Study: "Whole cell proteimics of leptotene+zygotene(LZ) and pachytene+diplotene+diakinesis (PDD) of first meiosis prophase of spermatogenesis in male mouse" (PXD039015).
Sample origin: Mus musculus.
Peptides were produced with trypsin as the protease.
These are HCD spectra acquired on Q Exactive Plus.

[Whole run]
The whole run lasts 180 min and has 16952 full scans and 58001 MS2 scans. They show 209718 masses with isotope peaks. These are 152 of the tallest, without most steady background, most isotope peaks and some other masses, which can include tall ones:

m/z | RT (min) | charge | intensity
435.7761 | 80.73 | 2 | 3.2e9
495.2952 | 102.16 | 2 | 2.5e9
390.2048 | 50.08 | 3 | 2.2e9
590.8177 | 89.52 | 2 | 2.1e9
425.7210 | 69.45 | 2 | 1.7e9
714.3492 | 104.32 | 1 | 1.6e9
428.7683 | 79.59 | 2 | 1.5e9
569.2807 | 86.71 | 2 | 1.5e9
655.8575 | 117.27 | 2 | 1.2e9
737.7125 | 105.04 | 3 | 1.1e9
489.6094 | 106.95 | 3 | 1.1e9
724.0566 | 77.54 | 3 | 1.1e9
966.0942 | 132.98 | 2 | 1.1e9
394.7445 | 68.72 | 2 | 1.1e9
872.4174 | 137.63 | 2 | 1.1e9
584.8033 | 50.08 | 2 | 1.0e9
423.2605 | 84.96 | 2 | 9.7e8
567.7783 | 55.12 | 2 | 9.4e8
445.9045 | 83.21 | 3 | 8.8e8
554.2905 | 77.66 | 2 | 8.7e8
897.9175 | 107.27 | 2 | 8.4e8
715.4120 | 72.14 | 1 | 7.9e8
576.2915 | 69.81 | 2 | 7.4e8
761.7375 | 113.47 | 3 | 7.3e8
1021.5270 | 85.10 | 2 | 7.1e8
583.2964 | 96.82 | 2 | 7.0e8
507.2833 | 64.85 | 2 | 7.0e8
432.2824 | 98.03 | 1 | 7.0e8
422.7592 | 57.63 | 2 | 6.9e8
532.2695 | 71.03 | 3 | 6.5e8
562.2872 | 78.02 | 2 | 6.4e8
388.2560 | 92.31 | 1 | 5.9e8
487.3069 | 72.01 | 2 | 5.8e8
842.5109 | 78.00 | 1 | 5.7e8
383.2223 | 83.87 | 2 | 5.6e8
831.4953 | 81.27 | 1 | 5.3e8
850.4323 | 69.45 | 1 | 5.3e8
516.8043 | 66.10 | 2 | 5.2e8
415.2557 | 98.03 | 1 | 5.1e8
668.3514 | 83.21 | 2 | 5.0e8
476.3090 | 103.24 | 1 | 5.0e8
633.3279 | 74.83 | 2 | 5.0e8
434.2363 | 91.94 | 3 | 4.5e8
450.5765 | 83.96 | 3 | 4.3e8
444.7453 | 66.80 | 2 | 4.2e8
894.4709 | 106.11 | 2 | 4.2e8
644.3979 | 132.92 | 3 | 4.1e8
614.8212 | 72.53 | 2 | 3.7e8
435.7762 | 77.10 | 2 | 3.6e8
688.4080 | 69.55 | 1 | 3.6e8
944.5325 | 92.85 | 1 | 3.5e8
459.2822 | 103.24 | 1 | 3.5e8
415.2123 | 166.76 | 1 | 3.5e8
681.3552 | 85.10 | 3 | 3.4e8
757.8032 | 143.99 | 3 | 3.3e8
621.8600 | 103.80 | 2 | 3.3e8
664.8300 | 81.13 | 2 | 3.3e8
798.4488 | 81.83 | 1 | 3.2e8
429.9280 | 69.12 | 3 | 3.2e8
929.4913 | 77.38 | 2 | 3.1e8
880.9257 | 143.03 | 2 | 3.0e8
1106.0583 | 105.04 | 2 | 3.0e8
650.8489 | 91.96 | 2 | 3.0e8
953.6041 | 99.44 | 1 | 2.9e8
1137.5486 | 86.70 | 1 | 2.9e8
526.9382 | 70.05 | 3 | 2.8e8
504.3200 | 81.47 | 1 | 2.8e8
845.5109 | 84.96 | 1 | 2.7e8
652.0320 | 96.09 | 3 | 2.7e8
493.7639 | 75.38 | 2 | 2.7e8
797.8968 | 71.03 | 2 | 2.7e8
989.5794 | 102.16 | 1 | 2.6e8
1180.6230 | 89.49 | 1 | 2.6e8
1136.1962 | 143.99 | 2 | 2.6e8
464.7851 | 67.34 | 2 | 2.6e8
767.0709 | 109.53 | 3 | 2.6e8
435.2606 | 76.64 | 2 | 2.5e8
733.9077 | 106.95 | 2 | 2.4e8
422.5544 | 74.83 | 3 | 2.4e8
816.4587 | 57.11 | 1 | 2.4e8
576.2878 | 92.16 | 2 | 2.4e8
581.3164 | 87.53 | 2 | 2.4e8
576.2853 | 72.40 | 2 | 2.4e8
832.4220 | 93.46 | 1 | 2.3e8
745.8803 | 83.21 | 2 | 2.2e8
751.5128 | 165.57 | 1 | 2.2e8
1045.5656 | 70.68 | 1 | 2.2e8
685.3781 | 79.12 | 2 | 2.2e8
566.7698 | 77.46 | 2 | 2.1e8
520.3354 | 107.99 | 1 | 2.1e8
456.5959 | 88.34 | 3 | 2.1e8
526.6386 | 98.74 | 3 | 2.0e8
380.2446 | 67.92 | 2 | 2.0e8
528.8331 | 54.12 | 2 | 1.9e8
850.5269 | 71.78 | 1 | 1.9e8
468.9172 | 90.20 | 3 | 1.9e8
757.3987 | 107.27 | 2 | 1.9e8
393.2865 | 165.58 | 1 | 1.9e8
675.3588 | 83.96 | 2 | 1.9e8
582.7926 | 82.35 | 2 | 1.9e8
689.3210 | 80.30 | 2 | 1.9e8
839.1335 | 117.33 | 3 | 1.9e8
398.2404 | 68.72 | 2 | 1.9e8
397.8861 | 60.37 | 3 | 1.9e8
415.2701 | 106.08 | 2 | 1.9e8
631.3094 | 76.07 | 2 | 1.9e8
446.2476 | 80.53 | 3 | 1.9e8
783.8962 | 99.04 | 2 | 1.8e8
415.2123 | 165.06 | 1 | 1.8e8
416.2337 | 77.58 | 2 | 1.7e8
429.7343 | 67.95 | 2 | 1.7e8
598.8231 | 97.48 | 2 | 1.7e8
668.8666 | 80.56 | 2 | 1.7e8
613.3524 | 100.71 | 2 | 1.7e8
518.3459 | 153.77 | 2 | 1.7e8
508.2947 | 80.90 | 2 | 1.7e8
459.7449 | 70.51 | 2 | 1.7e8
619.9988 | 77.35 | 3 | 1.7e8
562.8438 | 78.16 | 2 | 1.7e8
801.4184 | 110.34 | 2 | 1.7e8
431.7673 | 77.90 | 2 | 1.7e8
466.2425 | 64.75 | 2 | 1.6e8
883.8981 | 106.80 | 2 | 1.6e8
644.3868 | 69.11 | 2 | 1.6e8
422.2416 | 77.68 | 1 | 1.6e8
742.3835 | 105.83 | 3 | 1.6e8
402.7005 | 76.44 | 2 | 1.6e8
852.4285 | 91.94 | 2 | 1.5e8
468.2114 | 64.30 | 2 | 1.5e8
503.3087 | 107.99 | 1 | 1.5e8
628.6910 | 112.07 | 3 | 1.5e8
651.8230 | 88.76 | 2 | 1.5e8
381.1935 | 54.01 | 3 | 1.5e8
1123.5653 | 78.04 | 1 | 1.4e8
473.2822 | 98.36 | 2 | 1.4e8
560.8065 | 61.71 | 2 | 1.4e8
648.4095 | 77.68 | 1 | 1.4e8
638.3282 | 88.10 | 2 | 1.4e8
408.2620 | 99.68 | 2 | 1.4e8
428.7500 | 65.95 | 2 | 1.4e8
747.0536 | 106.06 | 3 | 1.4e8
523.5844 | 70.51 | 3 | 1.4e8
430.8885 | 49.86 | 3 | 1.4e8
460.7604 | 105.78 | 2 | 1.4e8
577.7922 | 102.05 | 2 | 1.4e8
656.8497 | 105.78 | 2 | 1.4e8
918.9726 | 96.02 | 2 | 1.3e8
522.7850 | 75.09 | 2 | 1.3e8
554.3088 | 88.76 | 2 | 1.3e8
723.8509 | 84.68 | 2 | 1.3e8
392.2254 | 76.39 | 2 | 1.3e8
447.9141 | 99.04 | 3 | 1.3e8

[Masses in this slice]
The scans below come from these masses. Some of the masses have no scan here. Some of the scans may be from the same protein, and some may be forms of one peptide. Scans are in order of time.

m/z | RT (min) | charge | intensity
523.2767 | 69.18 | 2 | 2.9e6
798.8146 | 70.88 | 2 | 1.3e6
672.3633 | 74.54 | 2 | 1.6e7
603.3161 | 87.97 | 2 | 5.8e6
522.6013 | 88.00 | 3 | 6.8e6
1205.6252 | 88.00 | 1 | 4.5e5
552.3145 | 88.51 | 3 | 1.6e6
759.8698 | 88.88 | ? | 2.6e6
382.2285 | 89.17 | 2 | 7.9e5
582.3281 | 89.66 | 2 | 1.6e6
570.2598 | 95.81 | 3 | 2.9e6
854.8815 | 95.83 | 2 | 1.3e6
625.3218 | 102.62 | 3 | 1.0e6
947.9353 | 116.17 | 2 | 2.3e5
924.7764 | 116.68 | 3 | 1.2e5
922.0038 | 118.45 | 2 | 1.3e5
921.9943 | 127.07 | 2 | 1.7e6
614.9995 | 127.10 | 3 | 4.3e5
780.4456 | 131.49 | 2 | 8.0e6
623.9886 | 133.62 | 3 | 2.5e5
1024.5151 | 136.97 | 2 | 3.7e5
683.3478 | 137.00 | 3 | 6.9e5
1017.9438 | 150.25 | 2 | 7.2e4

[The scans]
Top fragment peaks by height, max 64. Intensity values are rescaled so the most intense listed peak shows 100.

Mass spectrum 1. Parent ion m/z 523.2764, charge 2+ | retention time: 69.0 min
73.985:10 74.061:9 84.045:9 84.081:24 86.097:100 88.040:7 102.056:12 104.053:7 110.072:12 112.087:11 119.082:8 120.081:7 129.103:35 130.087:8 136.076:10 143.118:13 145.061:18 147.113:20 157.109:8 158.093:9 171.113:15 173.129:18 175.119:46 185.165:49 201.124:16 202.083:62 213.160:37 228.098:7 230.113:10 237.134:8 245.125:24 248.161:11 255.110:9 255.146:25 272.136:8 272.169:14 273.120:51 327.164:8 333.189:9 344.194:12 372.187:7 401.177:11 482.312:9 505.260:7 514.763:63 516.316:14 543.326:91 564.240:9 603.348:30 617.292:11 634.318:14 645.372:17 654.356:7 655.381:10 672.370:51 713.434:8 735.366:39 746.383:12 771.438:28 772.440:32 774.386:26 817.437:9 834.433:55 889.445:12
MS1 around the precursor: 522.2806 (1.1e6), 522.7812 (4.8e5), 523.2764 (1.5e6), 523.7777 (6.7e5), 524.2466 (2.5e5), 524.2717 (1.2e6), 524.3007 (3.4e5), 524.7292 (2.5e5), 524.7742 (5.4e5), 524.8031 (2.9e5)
Peptide: RDEYPLPR
ID confidence: 99%
Protein: RNA-binding motif protein, Y chromosome, family 9 (Rbmyf9, Q60990) (or a close relative)
Peak assignments: Imm-E-H2O = 84.045 | Imm-L/I = 86.097 | Imm-D = 88.040 | Imm-E = 102.056 | Imm-R-NH3 = 112.087 | Imm-Y = 136.076 | y1-H2O = 157.109 | y1-NH3 = 158.093 | y1 = 175.119 | b2-NH3 = 255.110 | y2-NH3 = 255.146 | b2 = 272.136 | y2 = 272.169 | b3 = 401.177 | y4 = 482.312 | precursor-NH3++ = 514.763 | b4 = 564.240 | y5 = 645.372 | a6 = 746.383 | b6 = 774.386 | y7 = 889.445
Likely co-fragmented peptide: SGGAVEPLGTR, 2+, precursor 522.28. Ions: b2 = 145.061 | b3 = 202.083 | b4 = 273.120 | y3 = 333.189 | b5 = 372.187 | y5 = 543.326 | y6 = 672.370 | y7 = 771.438

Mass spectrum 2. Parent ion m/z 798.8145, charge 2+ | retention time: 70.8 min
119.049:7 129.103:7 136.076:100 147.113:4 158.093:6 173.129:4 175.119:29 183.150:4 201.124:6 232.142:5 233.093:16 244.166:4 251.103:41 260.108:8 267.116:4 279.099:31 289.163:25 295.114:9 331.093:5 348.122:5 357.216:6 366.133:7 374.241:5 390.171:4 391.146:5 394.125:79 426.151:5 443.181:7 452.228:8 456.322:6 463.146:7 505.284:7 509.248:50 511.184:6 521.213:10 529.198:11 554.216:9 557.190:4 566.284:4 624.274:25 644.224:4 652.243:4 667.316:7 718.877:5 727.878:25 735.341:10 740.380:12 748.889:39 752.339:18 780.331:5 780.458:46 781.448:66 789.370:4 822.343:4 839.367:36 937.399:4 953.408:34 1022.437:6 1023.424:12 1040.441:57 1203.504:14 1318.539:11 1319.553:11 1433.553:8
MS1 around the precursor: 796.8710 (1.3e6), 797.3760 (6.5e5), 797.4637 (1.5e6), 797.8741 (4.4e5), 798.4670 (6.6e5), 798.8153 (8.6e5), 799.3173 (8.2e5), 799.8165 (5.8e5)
Peptide: YDDYSNSQDGYGGR
ID confidence: 99%
Protein: RNA-binding motif protein, Y chromosome, family 9 (Rbmyf9, Q60990) (or a close relative)
Peak assignments: Imm-Y = 136.076 | y1-NH3 = 158.093 | y1 = 175.119 | y2 = 232.142 | a2 = 251.103 | b2 = 279.099 | y3 = 289.163 | a3 = 366.133 | b3 = 394.125 | y4 = 452.228 | y5 = 509.248 | a4 = 529.198 | b4 = 557.190 | y6 = 624.274 | b5 = 644.224 | y7 = 752.339 | y8-NH3 = 822.343 | y8 = 839.367 | y9 = 953.408 | y10-H2O = 1022.437 | y10-NH3 = 1023.424 | y10 = 1040.441 | y11 = 1203.504 | y12 = 1318.539 | y12 iso1 = 1319.553 | y13 = 1433.553

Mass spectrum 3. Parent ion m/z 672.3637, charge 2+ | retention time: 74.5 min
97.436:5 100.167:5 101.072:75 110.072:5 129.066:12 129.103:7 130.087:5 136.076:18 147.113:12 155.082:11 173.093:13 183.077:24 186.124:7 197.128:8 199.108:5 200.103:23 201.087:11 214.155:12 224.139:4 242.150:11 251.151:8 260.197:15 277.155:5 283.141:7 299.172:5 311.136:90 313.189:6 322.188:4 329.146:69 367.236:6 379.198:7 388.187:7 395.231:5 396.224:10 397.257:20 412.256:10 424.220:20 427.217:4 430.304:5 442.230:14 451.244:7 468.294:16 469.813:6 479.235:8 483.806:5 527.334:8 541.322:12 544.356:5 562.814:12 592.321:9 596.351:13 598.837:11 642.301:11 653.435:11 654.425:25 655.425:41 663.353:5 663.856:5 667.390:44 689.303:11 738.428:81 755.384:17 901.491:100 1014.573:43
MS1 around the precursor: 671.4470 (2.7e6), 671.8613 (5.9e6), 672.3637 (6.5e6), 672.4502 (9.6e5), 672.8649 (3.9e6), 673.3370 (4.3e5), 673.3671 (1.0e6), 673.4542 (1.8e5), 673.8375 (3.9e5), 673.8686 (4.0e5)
Peptide: EAQLYAAQAHLK as its M+1 isotope
ID confidence: 90%
Peak assignments: Imm-Q = 101.072 | Imm-H = 110.072 | y1-H2O = 129.103 | y1-NH3 = 130.087 | Imm-Y = 136.076 | y1 = 147.113 | a2 = 173.093 | b2-H2O = 183.077 | AQ internal = 200.103 | b2 = 201.087 | QL-CO internal = 214.155 | QL internal = 242.150 | HL internal = 251.151 | y2 = 260.197 | LY internal = 277.155 | b3-H2O = 311.136 | AQL internal = 313.189 | AHL internal = 322.188 | b3 = 329.146 | y3 = 397.257 | b4-H2O = 424.220 | b4 = 442.230 | y4 = 468.294 | y5 = 596.351 | precursor-NH3++ = 663.353 | precursor-NH3++ iso1 = 663.856 | y6 = 667.390 | y7 = 738.428 | y8 = 901.491 | y9 = 1014.573

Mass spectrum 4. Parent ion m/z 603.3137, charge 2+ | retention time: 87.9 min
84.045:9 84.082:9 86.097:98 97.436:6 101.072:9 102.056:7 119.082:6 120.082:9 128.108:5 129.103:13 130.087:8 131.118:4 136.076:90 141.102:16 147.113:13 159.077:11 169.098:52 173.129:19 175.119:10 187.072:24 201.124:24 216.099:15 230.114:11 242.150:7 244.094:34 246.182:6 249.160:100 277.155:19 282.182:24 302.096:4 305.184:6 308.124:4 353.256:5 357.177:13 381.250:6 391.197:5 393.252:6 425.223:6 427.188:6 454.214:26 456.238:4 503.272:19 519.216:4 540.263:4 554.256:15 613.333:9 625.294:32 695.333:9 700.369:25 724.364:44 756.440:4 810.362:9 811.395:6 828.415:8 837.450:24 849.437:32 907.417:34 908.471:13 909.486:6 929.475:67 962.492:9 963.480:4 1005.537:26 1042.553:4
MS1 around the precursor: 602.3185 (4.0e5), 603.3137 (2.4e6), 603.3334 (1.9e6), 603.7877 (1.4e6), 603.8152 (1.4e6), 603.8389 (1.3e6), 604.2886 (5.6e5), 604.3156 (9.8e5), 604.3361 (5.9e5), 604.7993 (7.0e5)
Peptide: YITQSGYFVK
ID confidence: 99%
Protein: ADP-ribosylhydrolase ARH1 (Adprh, P54923)
Peak assignments: Imm-Q-NH3 = 84.045 | Imm-K-NH3 = 84.082 | Imm-L/I = 86.097 | Imm-Q = 101.072 | Imm-F = 120.082 | y1-H2O = 129.103 | y1-NH3 = 130.087 | Imm-Y = 136.076 | y1 = 147.113 | QS internal = 216.099 | TQ internal = 230.114 | y2 = 246.182 | a2 = 249.160 | b2 = 277.155 | SGY internal = 308.124 | y3 = 393.252 | y8-H2O++ = 456.238 | y5 = 613.333 | y6 = 700.369 | y7-NH3 = 811.395 | y7 = 828.415 | y8 = 929.475 | y9 = 1042.553
Likely co-fragmented peptide: VTPAIVAYSER, 2+, precursor 603.33. Ions: y1 = 175.119 | b2 = 201.124 | y3 = 391.197 | y4 = 554.256 | y5 = 625.294 | y6 = 724.364 | y7 = 837.450 | y9 = 1005.537

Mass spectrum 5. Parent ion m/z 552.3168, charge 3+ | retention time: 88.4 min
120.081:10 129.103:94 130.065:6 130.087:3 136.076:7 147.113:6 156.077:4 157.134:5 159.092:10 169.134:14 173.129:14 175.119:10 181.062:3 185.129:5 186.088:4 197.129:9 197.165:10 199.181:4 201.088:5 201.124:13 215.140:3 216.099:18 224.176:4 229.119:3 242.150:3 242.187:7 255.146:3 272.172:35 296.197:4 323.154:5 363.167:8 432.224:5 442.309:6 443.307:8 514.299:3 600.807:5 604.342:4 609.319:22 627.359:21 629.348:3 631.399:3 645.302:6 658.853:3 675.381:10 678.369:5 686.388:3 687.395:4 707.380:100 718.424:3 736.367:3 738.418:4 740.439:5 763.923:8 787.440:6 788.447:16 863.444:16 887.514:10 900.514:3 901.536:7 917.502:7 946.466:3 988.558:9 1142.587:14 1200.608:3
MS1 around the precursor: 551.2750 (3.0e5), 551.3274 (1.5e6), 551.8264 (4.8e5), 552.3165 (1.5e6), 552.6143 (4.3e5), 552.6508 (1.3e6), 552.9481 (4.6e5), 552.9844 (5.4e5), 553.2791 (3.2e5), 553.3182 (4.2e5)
Peptide: KIPVPLRDFTSEPR
ID confidence: 99%
Protein: Eukaryotic translation initiation factor 2 subunit 3, Y-linked (Eif2s3y, Q9Z0N2)
Peak assignments: Imm-F = 120.081 | y1 = 175.119 | b2-H2O = 224.176 | b2 = 242.187 | y2-NH3 = 255.146 | y2 = 272.172 | y10-NH3++ = 600.807 | y10++ = 609.319 | y11++ = 658.853 | y12++ = 707.380 | y6 = 736.367 | y13++ = 763.923 | y10-NH3 = 1200.608

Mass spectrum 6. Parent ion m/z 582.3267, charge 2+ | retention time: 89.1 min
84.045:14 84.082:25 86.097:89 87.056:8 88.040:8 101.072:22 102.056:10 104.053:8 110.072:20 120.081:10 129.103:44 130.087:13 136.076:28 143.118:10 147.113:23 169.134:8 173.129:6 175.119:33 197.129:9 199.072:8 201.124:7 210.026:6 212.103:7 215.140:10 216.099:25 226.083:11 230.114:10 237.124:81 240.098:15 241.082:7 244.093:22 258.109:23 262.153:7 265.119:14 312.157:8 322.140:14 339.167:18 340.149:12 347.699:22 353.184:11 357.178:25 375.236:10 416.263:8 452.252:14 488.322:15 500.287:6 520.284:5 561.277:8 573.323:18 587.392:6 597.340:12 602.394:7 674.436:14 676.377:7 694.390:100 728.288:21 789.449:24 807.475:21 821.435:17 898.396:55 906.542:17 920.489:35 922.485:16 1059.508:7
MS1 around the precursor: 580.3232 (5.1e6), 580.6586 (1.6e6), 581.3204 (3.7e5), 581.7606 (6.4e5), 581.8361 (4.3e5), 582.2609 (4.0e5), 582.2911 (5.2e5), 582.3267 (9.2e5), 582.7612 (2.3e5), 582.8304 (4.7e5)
Peptide: QEVLPPPIDR
ID confidence: 99%
Protein: RNA-binding motif protein, Y chromosome, family 9 (Rbmyf9, Q60990) (or a close relative)
Peak assignments: Imm-E-H2O = 84.045 | Imm-L/I = 86.097 | Imm-D = 88.040 | a1 = 101.072 | Imm-E = 102.056 | y1 = 175.119 | a2 = 230.114 | b2-H2O = 240.098 | b2-NH3 = 241.082 | b2 = 258.109 | b3-H2O = 339.167 | b3-NH3 = 340.149 | y6++ = 347.699 | b3 = 357.178 | b4-H2O = 452.252 | y4 = 500.287 | precursor-H2O++ = 573.323 | y5 = 597.340 | y6-H2O = 676.377 | y6 = 694.390 | y7 = 807.475 | y8 = 906.542
Likely co-fragmented peptide: NEMDSVIISR, 2+, precursor 582.29. Ions: b2 = 244.093 | y2 = 262.153 | y3 = 375.236 | y4 = 488.322 | y5 = 587.392 | y7 = 789.449 | y8 = 920.489

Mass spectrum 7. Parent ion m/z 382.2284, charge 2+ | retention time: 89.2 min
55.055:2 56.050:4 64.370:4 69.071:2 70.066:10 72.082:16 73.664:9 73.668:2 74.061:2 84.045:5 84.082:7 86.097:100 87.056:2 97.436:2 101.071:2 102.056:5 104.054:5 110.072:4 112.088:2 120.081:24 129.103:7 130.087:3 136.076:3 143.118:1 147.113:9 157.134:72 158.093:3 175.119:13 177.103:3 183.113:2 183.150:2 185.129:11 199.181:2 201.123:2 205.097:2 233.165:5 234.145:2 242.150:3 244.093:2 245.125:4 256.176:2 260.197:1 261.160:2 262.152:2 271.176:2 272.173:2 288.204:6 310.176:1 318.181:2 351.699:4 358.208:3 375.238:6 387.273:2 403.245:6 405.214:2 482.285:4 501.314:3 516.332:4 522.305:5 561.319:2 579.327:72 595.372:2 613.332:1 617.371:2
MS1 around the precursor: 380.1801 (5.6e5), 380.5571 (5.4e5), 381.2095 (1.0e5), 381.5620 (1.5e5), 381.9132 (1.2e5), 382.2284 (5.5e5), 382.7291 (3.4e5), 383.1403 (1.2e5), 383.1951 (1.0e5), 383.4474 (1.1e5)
Peptide: AIGFLSR
ID confidence: 99%
Protein: Transmembrane protein 186 (Tmem186, Q9CR76)
Peak assignments: Imm-L/I = 86.097 | Imm-R-NH3 = 112.088 | Imm-F = 120.081 | a2 = 157.134 | y1-NH3 = 158.093 | y1 = 175.119 | GF-CO internal = 177.103 | LS-H2O internal = 183.113 | b2 = 185.129 | LS internal = 201.123 | GF internal = 205.097 | FL-CO internal = 233.165 | b3 = 242.150 | y2-NH3 = 245.125 | FL internal = 261.160 | y2 = 262.152 | IGF internal = 318.181 | y3-NH3 = 358.208 | y3 = 375.238 | GFLS internal = 405.214 | y4 = 522.305 | y5-H2O = 561.319 | y5 = 579.327

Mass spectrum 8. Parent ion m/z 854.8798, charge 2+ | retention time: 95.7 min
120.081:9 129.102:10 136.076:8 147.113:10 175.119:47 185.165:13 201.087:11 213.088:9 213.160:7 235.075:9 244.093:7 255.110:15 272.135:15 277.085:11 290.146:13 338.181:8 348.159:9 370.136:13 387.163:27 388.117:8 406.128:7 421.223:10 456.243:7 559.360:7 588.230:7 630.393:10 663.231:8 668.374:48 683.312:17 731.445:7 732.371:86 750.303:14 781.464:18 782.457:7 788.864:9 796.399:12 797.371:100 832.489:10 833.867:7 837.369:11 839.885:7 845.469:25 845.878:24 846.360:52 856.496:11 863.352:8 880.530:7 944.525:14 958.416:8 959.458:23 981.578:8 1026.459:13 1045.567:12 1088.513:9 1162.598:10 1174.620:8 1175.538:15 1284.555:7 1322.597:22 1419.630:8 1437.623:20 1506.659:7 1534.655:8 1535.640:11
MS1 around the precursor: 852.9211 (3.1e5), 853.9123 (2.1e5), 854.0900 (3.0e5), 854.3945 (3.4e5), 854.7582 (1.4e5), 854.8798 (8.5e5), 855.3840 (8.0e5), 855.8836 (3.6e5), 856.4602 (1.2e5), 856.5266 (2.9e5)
Peptide: DRDFSEYLSGNSYR
ID confidence: 90%
Protein: RNA-binding motif protein, Y chromosome, family 9 (Rbmyf9, Q60990) (or a close relative)
Peak assignments: Imm-F = 120.081 | Imm-Y = 136.076 | y1 = 175.119 | b2-NH3 = 255.110 | b2 = 272.135 | y2 = 338.181 | b3-NH3 = 370.136 | b3 = 387.163 | y6 = 683.312 | b6 = 750.303 | y13-NH3++ = 788.864 | y7 = 796.399 | y13++ = 797.371 | precursor-H2O++ = 845.878 | precursor-NH3++ = 846.360 | y8 = 959.458 | b8 = 1026.459 | y9 = 1088.513 | y10 = 1175.538 | b11 = 1284.555 | y11 = 1322.597 | y12-H2O = 1419.630 | y12 = 1437.623 | a13 = 1506.659 | b13 = 1534.655

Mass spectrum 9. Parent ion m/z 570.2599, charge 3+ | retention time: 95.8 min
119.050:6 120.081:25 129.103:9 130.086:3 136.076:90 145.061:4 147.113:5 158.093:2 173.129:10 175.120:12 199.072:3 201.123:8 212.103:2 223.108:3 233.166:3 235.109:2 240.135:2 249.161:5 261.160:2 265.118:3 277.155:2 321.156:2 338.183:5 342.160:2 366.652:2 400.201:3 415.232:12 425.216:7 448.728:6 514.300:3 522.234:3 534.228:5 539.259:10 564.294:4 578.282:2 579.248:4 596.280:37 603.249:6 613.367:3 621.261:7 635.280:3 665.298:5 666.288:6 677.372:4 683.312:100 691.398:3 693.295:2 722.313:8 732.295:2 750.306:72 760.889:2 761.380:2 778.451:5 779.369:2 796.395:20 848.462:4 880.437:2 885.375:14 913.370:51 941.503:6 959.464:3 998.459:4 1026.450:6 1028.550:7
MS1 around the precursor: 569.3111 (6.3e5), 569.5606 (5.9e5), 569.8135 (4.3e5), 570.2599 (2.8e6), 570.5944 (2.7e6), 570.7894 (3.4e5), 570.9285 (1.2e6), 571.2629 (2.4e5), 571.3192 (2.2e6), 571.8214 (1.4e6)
Same neutral mass as scan 8, at another charge and at about the same time. Shared peaks include scan 8's b6, b8, y1, y2, y6, y7 and y8.
Peptide: DRDFSEYLSGNSYR
ID confidence: 99%
Protein: RNA-binding motif protein, Y chromosome, family 9 (Rbmyf9, Q60990) (or a close relative)
Peak assignments: Imm-F = 120.081 | Imm-Y = 136.076 | SG internal = 145.061 | y1-NH3 = 158.093 | LS-CO internal = 173.129 | y1 = 175.120 | LS internal = 201.123 | FS internal = 235.109 | YL-CO internal = 249.161 | YL internal = 277.155 | y2-NH3 = 321.156 | y2 = 338.183 | y6++ = 342.160 | b6-H2O++ = 366.652 | y3 = 425.216 | y4-NH3 = 522.234 | b4 = 534.228 | y4 = 539.259 | y5-NH3 = 579.248 | y5 = 596.280 | b5-H2O = 603.249 | b5 = 621.261 | y6-H2O = 665.298 | y6-NH3 = 666.288 | y6 = 683.312 | a6 = 722.313 | b6-H2O = 732.295 | b6 = 750.306 | y7-NH3 = 779.369 | y7 = 796.395 | a7 = 885.375 | b7 = 913.370 | y8 = 959.464 | a8 = 998.459 | b8 = 1026.450

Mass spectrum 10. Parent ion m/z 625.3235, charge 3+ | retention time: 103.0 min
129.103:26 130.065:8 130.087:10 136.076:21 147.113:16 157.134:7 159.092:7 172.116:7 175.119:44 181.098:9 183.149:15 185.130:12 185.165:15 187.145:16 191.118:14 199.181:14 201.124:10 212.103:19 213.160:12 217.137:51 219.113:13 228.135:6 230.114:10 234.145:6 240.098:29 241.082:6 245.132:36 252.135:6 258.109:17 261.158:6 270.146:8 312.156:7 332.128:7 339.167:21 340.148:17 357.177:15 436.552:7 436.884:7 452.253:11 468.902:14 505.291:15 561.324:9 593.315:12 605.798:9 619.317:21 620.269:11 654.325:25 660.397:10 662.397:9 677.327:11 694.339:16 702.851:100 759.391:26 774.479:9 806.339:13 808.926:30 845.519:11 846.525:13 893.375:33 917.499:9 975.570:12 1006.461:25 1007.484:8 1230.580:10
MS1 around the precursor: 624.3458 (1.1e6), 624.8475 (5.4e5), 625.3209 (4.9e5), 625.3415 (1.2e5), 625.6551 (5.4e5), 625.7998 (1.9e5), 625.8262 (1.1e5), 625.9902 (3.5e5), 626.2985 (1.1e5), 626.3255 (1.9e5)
Compared with scan 6, the neutral mass is about 710.31 Da heavier. The peaks in common include scan 6's b2, b3 and y1. Moved by the same mass, divided by the ion's charge: scan 6's y6++ to 702.851 (y11++ here).
Peptide: QEVLPPPIDREYFDR
ID confidence: 99%
Protein: RNA-binding motif protein, Y chromosome, family 9 (Rbmyf9, Q60990) (or a close relative)
Peak assignments: Imm-Y = 136.076 | y1 = 175.119 | VL-CO internal = 185.165 | VL internal = 213.160 | y3++ = 219.113 | a2 = 230.114 | b2-H2O = 240.098 | b2-NH3 = 241.082 | b2 = 258.109 | b3-H2O = 339.167 | b3-NH3 = 340.148 | b3 = 357.177 | b4-H2O = 452.253 | y9++ = 605.798 | precursor-H2O+++ = 619.317 | y10++ = 654.325 | y11-NH3++ = 694.339 | y11++ = 702.851 | y12++ = 759.391 | y13++ = 808.926
Likely co-fragmented peptide: MLLSWDGGESR, 2+, precursor 625.80. Ions: b2 = 245.132 | y6 = 620.269 | y7 = 806.339 | y8 = 893.375 | y9 = 1006.461

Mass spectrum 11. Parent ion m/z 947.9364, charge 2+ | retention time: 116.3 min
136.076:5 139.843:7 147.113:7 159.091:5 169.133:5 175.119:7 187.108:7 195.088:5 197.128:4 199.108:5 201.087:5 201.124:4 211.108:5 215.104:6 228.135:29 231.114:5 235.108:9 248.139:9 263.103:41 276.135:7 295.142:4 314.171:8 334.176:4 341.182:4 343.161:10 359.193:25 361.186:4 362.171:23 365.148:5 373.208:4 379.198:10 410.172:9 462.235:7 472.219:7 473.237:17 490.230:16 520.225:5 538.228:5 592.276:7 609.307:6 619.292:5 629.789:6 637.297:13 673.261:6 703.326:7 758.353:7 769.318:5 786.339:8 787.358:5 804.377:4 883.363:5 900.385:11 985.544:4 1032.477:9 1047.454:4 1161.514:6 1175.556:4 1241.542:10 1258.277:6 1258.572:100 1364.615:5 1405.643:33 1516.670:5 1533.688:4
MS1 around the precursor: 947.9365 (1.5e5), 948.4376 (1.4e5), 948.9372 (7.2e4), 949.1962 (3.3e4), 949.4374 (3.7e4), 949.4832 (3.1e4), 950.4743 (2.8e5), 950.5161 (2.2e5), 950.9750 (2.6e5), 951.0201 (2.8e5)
Peptide: FDVQFPENNW(diox)INPDK
ID confidence: 85%
Protein: DnaJ homolog subfamily A member 2 (Dnaja2, Q9QYJ0)
Peak assignments: y1 = 147.113 | Imm-W = 159.091 | DV-CO internal = 187.108 | DV internal = 215.104 | VQ internal = 228.135 | a2 = 235.108 | QF-CO internal = 248.139 | b2 = 263.103 | QF internal = 276.135 | a3 = 334.176 | y3-H2O = 341.182 | DVQ internal = 343.161 | y3 = 359.193 | b3 = 362.171 | a4 = 462.235 | b4-H2O = 472.219 | y4 = 473.237 | b4 = 490.230 | a5 = 609.307 | b5-H2O = 619.292 | y10++ = 629.789 | b5 = 637.297 | PENNW(diox) internal = 673.261 | y11++ = 703.326 | y12-H2O++ = 758.353 | PENNW(diox)I internal = 786.339 | y6-NH3 = 787.358 | y8 = 1032.477 | y9 = 1161.514 | y10-NH3 = 1241.542 | y10 = 1258.572 | y11 = 1405.643 | y12-NH3 = 1516.670 | y12 = 1533.688

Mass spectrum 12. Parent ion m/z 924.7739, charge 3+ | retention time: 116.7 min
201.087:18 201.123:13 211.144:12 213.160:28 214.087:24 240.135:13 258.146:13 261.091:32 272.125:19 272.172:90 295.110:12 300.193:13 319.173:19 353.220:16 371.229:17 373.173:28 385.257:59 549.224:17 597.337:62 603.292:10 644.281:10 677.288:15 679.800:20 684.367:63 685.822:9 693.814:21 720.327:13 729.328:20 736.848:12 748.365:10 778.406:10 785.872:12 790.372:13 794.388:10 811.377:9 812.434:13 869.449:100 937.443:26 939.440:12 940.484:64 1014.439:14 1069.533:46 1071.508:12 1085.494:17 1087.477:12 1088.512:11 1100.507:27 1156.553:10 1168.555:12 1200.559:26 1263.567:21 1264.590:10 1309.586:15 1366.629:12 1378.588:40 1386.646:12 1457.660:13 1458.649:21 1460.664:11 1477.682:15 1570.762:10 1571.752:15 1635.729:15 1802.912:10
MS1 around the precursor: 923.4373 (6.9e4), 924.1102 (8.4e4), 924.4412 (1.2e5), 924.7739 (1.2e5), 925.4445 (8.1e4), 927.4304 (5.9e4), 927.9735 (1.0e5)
Peptide: VSDDTVM(ox)HLATAEALMEAGQSPDLPR as its M+2 isotope
ID confidence: 99%
Protein: ADP-ribosylhydrolase ARH1 (Adprh, P54923)
Peak assignments: AE internal = 201.087 | TV internal = 201.123 | LP internal = 211.144 | ME internal = 261.091 | AEA internal = 272.125 | y2 = 272.172 | ATAE internal = 373.173 | y3 = 385.257 | y5 = 597.337 | y6 = 684.367 | b13++ = 693.814 | b14-H2O++ = 720.327 | b14++ = 729.328 | y14-H2O++ = 748.365 | b15++ = 785.872 | y7 = 812.434 | y8 = 869.449 | y9 = 940.484 | b9 = 1014.439 | y10 = 1069.533 | b10 = 1085.494 | b21++ = 1087.477 | y22-H2O++ = 1168.555 | y11 = 1200.559 | b13 = 1386.646 | b14 = 1457.660 | b15 = 1570.762

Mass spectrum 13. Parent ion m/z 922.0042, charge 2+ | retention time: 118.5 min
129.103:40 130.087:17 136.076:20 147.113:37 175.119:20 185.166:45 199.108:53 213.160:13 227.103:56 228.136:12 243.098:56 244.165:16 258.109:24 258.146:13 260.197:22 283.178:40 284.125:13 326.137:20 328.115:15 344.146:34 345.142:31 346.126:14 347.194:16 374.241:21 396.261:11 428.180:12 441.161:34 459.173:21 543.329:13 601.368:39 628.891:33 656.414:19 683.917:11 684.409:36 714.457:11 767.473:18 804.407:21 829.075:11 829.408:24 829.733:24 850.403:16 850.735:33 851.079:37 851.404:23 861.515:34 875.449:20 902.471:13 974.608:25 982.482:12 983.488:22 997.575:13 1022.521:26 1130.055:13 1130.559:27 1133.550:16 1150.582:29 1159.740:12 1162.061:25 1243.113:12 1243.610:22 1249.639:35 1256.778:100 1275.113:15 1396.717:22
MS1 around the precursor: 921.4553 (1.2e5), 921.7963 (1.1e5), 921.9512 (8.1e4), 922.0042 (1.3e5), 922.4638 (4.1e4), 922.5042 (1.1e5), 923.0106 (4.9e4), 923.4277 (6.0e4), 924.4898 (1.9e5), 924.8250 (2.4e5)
Peptide: (ac)-AETDQPGKIFIGGLNIK
ID confidence: 99%
Protein: RNA-binding motif protein, Y chromosome, family 9 (Rbmyf9, Q60990)
Peak assignments: y1-H2O = 129.103 | y1-NH3 = 130.087 | y1 = 147.113 | IGG internal = 228.136 | b2 = 243.098 | y2 = 260.197 | PGK internal = 283.178 | b3-H2O = 326.137 | ETD-H2O internal = 328.115 | b3 = 344.146 | TDQ internal = 345.142 | ETD internal = 346.126 | y3 = 374.241 | PGKI internal = 396.261 | b4-H2O = 441.161 | b4 = 459.173 | PGKIF internal = 543.329 | y6 = 601.368 | y12++ = 628.891 | PGKIFI internal = 656.414 | y13-NH3++ = 684.409 | y7 = 714.457 | y8 = 861.515 | y9 = 974.608 | b9 = 982.482 | y12 = 1256.778

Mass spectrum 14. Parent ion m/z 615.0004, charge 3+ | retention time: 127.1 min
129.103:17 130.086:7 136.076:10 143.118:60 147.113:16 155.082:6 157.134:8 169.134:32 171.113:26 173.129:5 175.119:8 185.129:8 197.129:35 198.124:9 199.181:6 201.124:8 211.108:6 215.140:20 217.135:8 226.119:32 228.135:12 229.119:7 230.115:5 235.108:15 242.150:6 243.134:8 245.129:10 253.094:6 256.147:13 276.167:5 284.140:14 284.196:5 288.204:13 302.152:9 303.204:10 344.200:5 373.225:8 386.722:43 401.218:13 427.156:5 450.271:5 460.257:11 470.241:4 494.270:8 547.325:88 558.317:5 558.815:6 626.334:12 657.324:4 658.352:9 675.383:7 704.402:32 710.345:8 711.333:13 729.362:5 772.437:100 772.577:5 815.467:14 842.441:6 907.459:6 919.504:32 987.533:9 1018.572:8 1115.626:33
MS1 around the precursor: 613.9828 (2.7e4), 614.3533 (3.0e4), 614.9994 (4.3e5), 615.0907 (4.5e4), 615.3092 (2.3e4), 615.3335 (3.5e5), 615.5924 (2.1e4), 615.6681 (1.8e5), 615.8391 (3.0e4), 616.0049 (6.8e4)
Peptide: GILDGNSAPVFPQPFGVK
ID confidence: 99%
Protein: ADP-ribosylhydrolase ARH1 (Adprh, P54923)
Peak assignments: y1-H2O = 129.103 | y1-NH3 = 130.086 | a2 = 143.118 | y1 = 147.113 | PV-CO internal = 169.134 | b2 = 171.113 | PV internal = 197.129 | PQ-CO internal = 198.124 | LD-CO internal = 201.124 | FP-CO internal = 217.135 | PQ internal = 226.119 | LD internal = 229.119 | FP internal = 245.129 | b3 = 284.196 | PFG internal = 302.152 | y3 = 303.204 | PVF internal = 344.200 | y7++ = 386.722 | PFGV internal = 401.218 | y4 = 450.271 | y8++ = 460.257 | FPQP internal = 470.241 | y5 = 547.325 | y10++ = 558.317 | y10++ iso1 = 558.815 | PQPFGV internal = 626.334 | b7 = 657.324 | y6-NH3 = 658.352 | y6 = 675.383 | b8-H2O = 710.345 | b8-NH3 = 711.333 | y7 = 772.437 | b10-NH3 = 907.459 | y8 = 919.504 | y9 = 1018.572 | y10 = 1115.626

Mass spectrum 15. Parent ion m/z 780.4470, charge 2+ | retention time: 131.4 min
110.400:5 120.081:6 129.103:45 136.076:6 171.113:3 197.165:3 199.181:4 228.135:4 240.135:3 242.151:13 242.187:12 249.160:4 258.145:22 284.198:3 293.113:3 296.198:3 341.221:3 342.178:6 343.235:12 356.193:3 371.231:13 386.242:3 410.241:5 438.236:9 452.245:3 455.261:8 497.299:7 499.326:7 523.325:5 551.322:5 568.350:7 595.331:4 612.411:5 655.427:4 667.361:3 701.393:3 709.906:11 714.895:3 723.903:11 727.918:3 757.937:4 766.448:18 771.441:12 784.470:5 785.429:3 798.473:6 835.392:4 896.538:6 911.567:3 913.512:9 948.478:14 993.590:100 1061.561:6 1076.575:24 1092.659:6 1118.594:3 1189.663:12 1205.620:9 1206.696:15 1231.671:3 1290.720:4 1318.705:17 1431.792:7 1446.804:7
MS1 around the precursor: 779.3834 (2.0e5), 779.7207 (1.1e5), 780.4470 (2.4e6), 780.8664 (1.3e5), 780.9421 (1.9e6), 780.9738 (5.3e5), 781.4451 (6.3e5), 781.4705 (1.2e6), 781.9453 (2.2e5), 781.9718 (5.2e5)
Peptide: KELLKQLYPSGQR
ID confidence: 65%
Other candidates: LKEIAFPRTDELK (5%)
More than one sequence is compatible with the scan.
Protein: Malonate--CoA ligase ACSF3, mitochondrial (Acsf3, Q3URE1), if the peptide is right
Peak assignments for the first candidate: Imm-Y = 136.076 | b2-H2O = 240.135 | b2 = 258.145 | a3 = 343.235 | b3 = 371.231 | y10++ = 595.331 | b5 = 612.411 | precursor-H2O++ = 771.441 | y8 = 948.478 | y9 = 1076.575 | y10 = 1189.663 | y12 = 1431.792
Likely co-fragmented peptide: GALINVPPPFLGLPR, 2+, precursor 780.97. Ions: b3 = 242.151 | y8 = 896.538 | y9 = 993.590 | y10 = 1092.659 | y11 = 1206.696

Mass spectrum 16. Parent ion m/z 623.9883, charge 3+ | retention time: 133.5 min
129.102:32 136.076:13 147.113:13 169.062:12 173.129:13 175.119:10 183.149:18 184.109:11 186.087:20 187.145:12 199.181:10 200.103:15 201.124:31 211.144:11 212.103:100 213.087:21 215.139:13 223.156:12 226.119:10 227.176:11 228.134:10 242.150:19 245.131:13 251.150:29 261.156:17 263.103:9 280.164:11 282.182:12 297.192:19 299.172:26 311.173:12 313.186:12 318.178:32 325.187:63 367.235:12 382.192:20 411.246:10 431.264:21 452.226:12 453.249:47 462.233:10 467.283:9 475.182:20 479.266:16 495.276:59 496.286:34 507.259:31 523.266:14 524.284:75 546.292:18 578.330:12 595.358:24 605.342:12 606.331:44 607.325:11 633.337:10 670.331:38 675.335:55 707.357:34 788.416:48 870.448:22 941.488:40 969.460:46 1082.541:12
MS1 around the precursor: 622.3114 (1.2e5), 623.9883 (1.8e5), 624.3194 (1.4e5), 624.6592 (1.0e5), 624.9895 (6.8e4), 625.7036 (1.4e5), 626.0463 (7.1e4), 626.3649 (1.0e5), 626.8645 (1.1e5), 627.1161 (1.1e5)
Peptide: HLMLPDFDLLEDIGNK
ID confidence: 99%
Protein: X-ray repair cross-complementing protein 5 (Xrcc5, P27641)
Peak assignments: y1-H2O = 129.102 | y1 = 147.113 | a2 = 223.156 | b2 = 251.150 | y2 = 261.156 | y3 = 318.178 | b3 = 382.192 | y4 = 431.264 | a4 = 467.283 | PDFD internal = 475.182 | b4 = 495.276 | y5 = 546.292 | y6 = 675.335 | b6 = 707.357 | y7 = 788.416 | b8 = 969.460 | b9 = 1082.541

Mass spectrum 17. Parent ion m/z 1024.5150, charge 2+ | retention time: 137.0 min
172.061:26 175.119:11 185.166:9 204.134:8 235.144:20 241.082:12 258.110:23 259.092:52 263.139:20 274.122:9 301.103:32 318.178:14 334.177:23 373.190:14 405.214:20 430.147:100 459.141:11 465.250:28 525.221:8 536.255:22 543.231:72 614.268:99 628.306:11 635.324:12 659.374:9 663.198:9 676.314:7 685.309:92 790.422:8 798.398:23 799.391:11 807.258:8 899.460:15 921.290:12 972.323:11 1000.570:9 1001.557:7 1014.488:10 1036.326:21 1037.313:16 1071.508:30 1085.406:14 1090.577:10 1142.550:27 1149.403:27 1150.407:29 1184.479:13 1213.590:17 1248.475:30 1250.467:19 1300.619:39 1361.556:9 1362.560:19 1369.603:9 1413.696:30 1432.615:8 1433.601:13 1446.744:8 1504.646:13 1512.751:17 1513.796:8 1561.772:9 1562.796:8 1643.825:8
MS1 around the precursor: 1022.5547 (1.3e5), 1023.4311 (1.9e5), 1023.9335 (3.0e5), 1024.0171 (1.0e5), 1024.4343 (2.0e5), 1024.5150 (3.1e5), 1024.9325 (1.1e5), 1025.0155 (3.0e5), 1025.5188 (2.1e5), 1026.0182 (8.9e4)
Peptide: YVAAMVLSAAGDTLGYFNGK
ID confidence: 99%
Protein: ADP-ribosylhydrolase ARH1 (Adprh, P54923)
Peak assignments: y2 = 204.134 | a2 = 235.144 | b2 = 263.139 | AAM internal = 274.122 | y3 = 318.178 | b3 = 334.177 | VAAM internal = 373.190 | b4 = 405.214 | y4 = 465.250 | b5 = 536.255 | y5 = 628.306 | b6 = 635.324 | y8 = 899.460 | y9 = 1014.488 | y10 = 1071.508 | y11 = 1142.550 | y12 = 1213.590 | y13 = 1300.619 | y14 = 1413.696 | y15 = 1512.751 | y16 = 1643.825

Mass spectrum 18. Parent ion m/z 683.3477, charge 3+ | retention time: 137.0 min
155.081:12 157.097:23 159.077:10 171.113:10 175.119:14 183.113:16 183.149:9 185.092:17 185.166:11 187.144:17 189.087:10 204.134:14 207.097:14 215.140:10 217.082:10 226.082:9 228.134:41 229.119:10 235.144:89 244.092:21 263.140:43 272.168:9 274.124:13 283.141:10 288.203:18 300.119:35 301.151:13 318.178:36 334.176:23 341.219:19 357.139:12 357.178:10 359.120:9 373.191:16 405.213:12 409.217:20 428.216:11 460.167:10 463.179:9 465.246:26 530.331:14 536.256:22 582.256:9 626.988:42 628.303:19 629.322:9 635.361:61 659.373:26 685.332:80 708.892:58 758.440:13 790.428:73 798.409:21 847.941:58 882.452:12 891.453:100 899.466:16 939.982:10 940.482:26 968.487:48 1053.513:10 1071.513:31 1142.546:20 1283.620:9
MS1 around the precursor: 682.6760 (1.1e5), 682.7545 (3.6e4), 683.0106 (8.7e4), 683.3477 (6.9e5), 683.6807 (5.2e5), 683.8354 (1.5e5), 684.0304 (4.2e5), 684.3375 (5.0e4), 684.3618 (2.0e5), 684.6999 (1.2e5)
The same neutral mass as scan 17, at another charge and at about the same time. Recurring here: that scan's b5, y2, y3, y4, y5, y8, y10 and y11.
Peptide: YVAAMVLSAAGDTLGYFNGK
ID confidence: 99%
Protein: ADP-ribosylhydrolase ARH1 (Adprh, P54923)
Peak assignments: y2 = 204.134 | a2 = 235.144 | AGD internal = 244.092 | b2 = 263.140 | AAM internal = 274.124 | y3-NH3 = 301.151 | y3 = 318.178 | b3 = 334.176 | VAAM internal = 373.191 | b4 = 405.213 | y4 = 465.246 | b5 = 536.256 | y5 = 628.303 | y6 = 685.332 | y7 = 798.409 | y8 = 899.466 | y10-H2O = 1053.513 | y10 = 1071.513 | y11 = 1142.546

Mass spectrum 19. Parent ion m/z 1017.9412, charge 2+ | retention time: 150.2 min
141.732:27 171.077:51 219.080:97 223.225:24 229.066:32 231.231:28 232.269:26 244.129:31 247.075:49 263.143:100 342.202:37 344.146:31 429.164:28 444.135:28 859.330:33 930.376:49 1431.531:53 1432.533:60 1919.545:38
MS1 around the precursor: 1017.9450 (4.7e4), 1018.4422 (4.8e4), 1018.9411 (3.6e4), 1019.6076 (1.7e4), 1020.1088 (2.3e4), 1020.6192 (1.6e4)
Peptide: EDTTGPEEAGDVDDLLDMI
ID confidence: 60%
Protein: X-ray repair cross-complementing protein 5 (Xrcc5, P27641), if the peptide is right
Peak assignments: y2 = 263.143 | DLL internal = 342.202 | DDL internal = 344.146 | b4-H2O = 429.164 | b8 = 859.330 | b9 = 930.376 | b14 = 1431.531 | b14 iso1 = 1432.533

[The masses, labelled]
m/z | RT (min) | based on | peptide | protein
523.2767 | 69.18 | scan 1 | RDEYPLPR | Rbmyf9 (or a close relative)
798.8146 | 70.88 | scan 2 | YDDYSNSQDGYGGR | Rbmyf9 (or a close relative)
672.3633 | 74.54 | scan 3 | EAQLYAAQAHLK as its M+1 isotope | -
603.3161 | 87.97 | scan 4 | YITQSGYFVK | Adprh
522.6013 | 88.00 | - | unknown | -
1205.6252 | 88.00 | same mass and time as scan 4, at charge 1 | YITQSGYFVK | Adprh
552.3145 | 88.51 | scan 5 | KIPVPLRDFTSEPR | Eif2s3y
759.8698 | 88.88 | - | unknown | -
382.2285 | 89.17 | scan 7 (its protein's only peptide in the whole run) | AIGFLSR | Tmem186 (rests on one peptide)
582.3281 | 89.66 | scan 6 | QEVLPPPIDR | Rbmyf9 (or a close relative)
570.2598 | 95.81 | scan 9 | DRDFSEYLSGNSYR | Rbmyf9 (or a close relative)
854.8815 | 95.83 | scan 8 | DRDFSEYLSGNSYR | Rbmyf9 (or a close relative)
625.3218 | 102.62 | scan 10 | QEVLPPPIDREYFDR | Rbmyf9 (or a close relative)
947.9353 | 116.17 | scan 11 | FDVQFPENNW(diox)INPDK | Dnaja2
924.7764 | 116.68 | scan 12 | VSDDTVM(ox)HLATAEALMEAGQSPDLPR as its M+2 isotope | Adprh
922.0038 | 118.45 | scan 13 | (ac)-AETDQPGKIFIGGLNIK | Rbmyf9
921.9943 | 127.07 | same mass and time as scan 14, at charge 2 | GILDGNSAPVFPQPFGVK | Adprh
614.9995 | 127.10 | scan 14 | GILDGNSAPVFPQPFGVK | Adprh
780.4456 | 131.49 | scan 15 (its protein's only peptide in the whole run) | KELLKQLYPSGQR (uncertain) | Acsf3, if the peptide is right (rests on one peptide)
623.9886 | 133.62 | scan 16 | HLMLPDFDLLEDIGNK | Xrcc5
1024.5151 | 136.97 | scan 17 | YVAAMVLSAAGDTLGYFNGK | Adprh
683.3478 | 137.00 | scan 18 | YVAAMVLSAAGDTLGYFNGK | Adprh
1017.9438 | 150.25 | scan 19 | EDTTGPEEAGDVDDLLDMI (uncertain) | Xrcc5, if the peptide is right

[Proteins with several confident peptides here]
- Scans 1, 2, 6, 8, 9, 10 and 13: 6 peptides of RNA-binding motif protein, Y chromosome, family 9 (Rbmyf9, Q60990). These scans cover residues 2-18, 203-210, 256-269, 291-304 and 326-340 of its 380 residues. 5 of the peptides could also come from a close relative.
- Scans 4, 12, 14, 17 and 18: 4 peptides of ADP-ribosylhydrolase ARH1 (Adprh, P54923). These scans cover residues 9-28, 58-83, 210-219 and 240-257 of its 362 residues.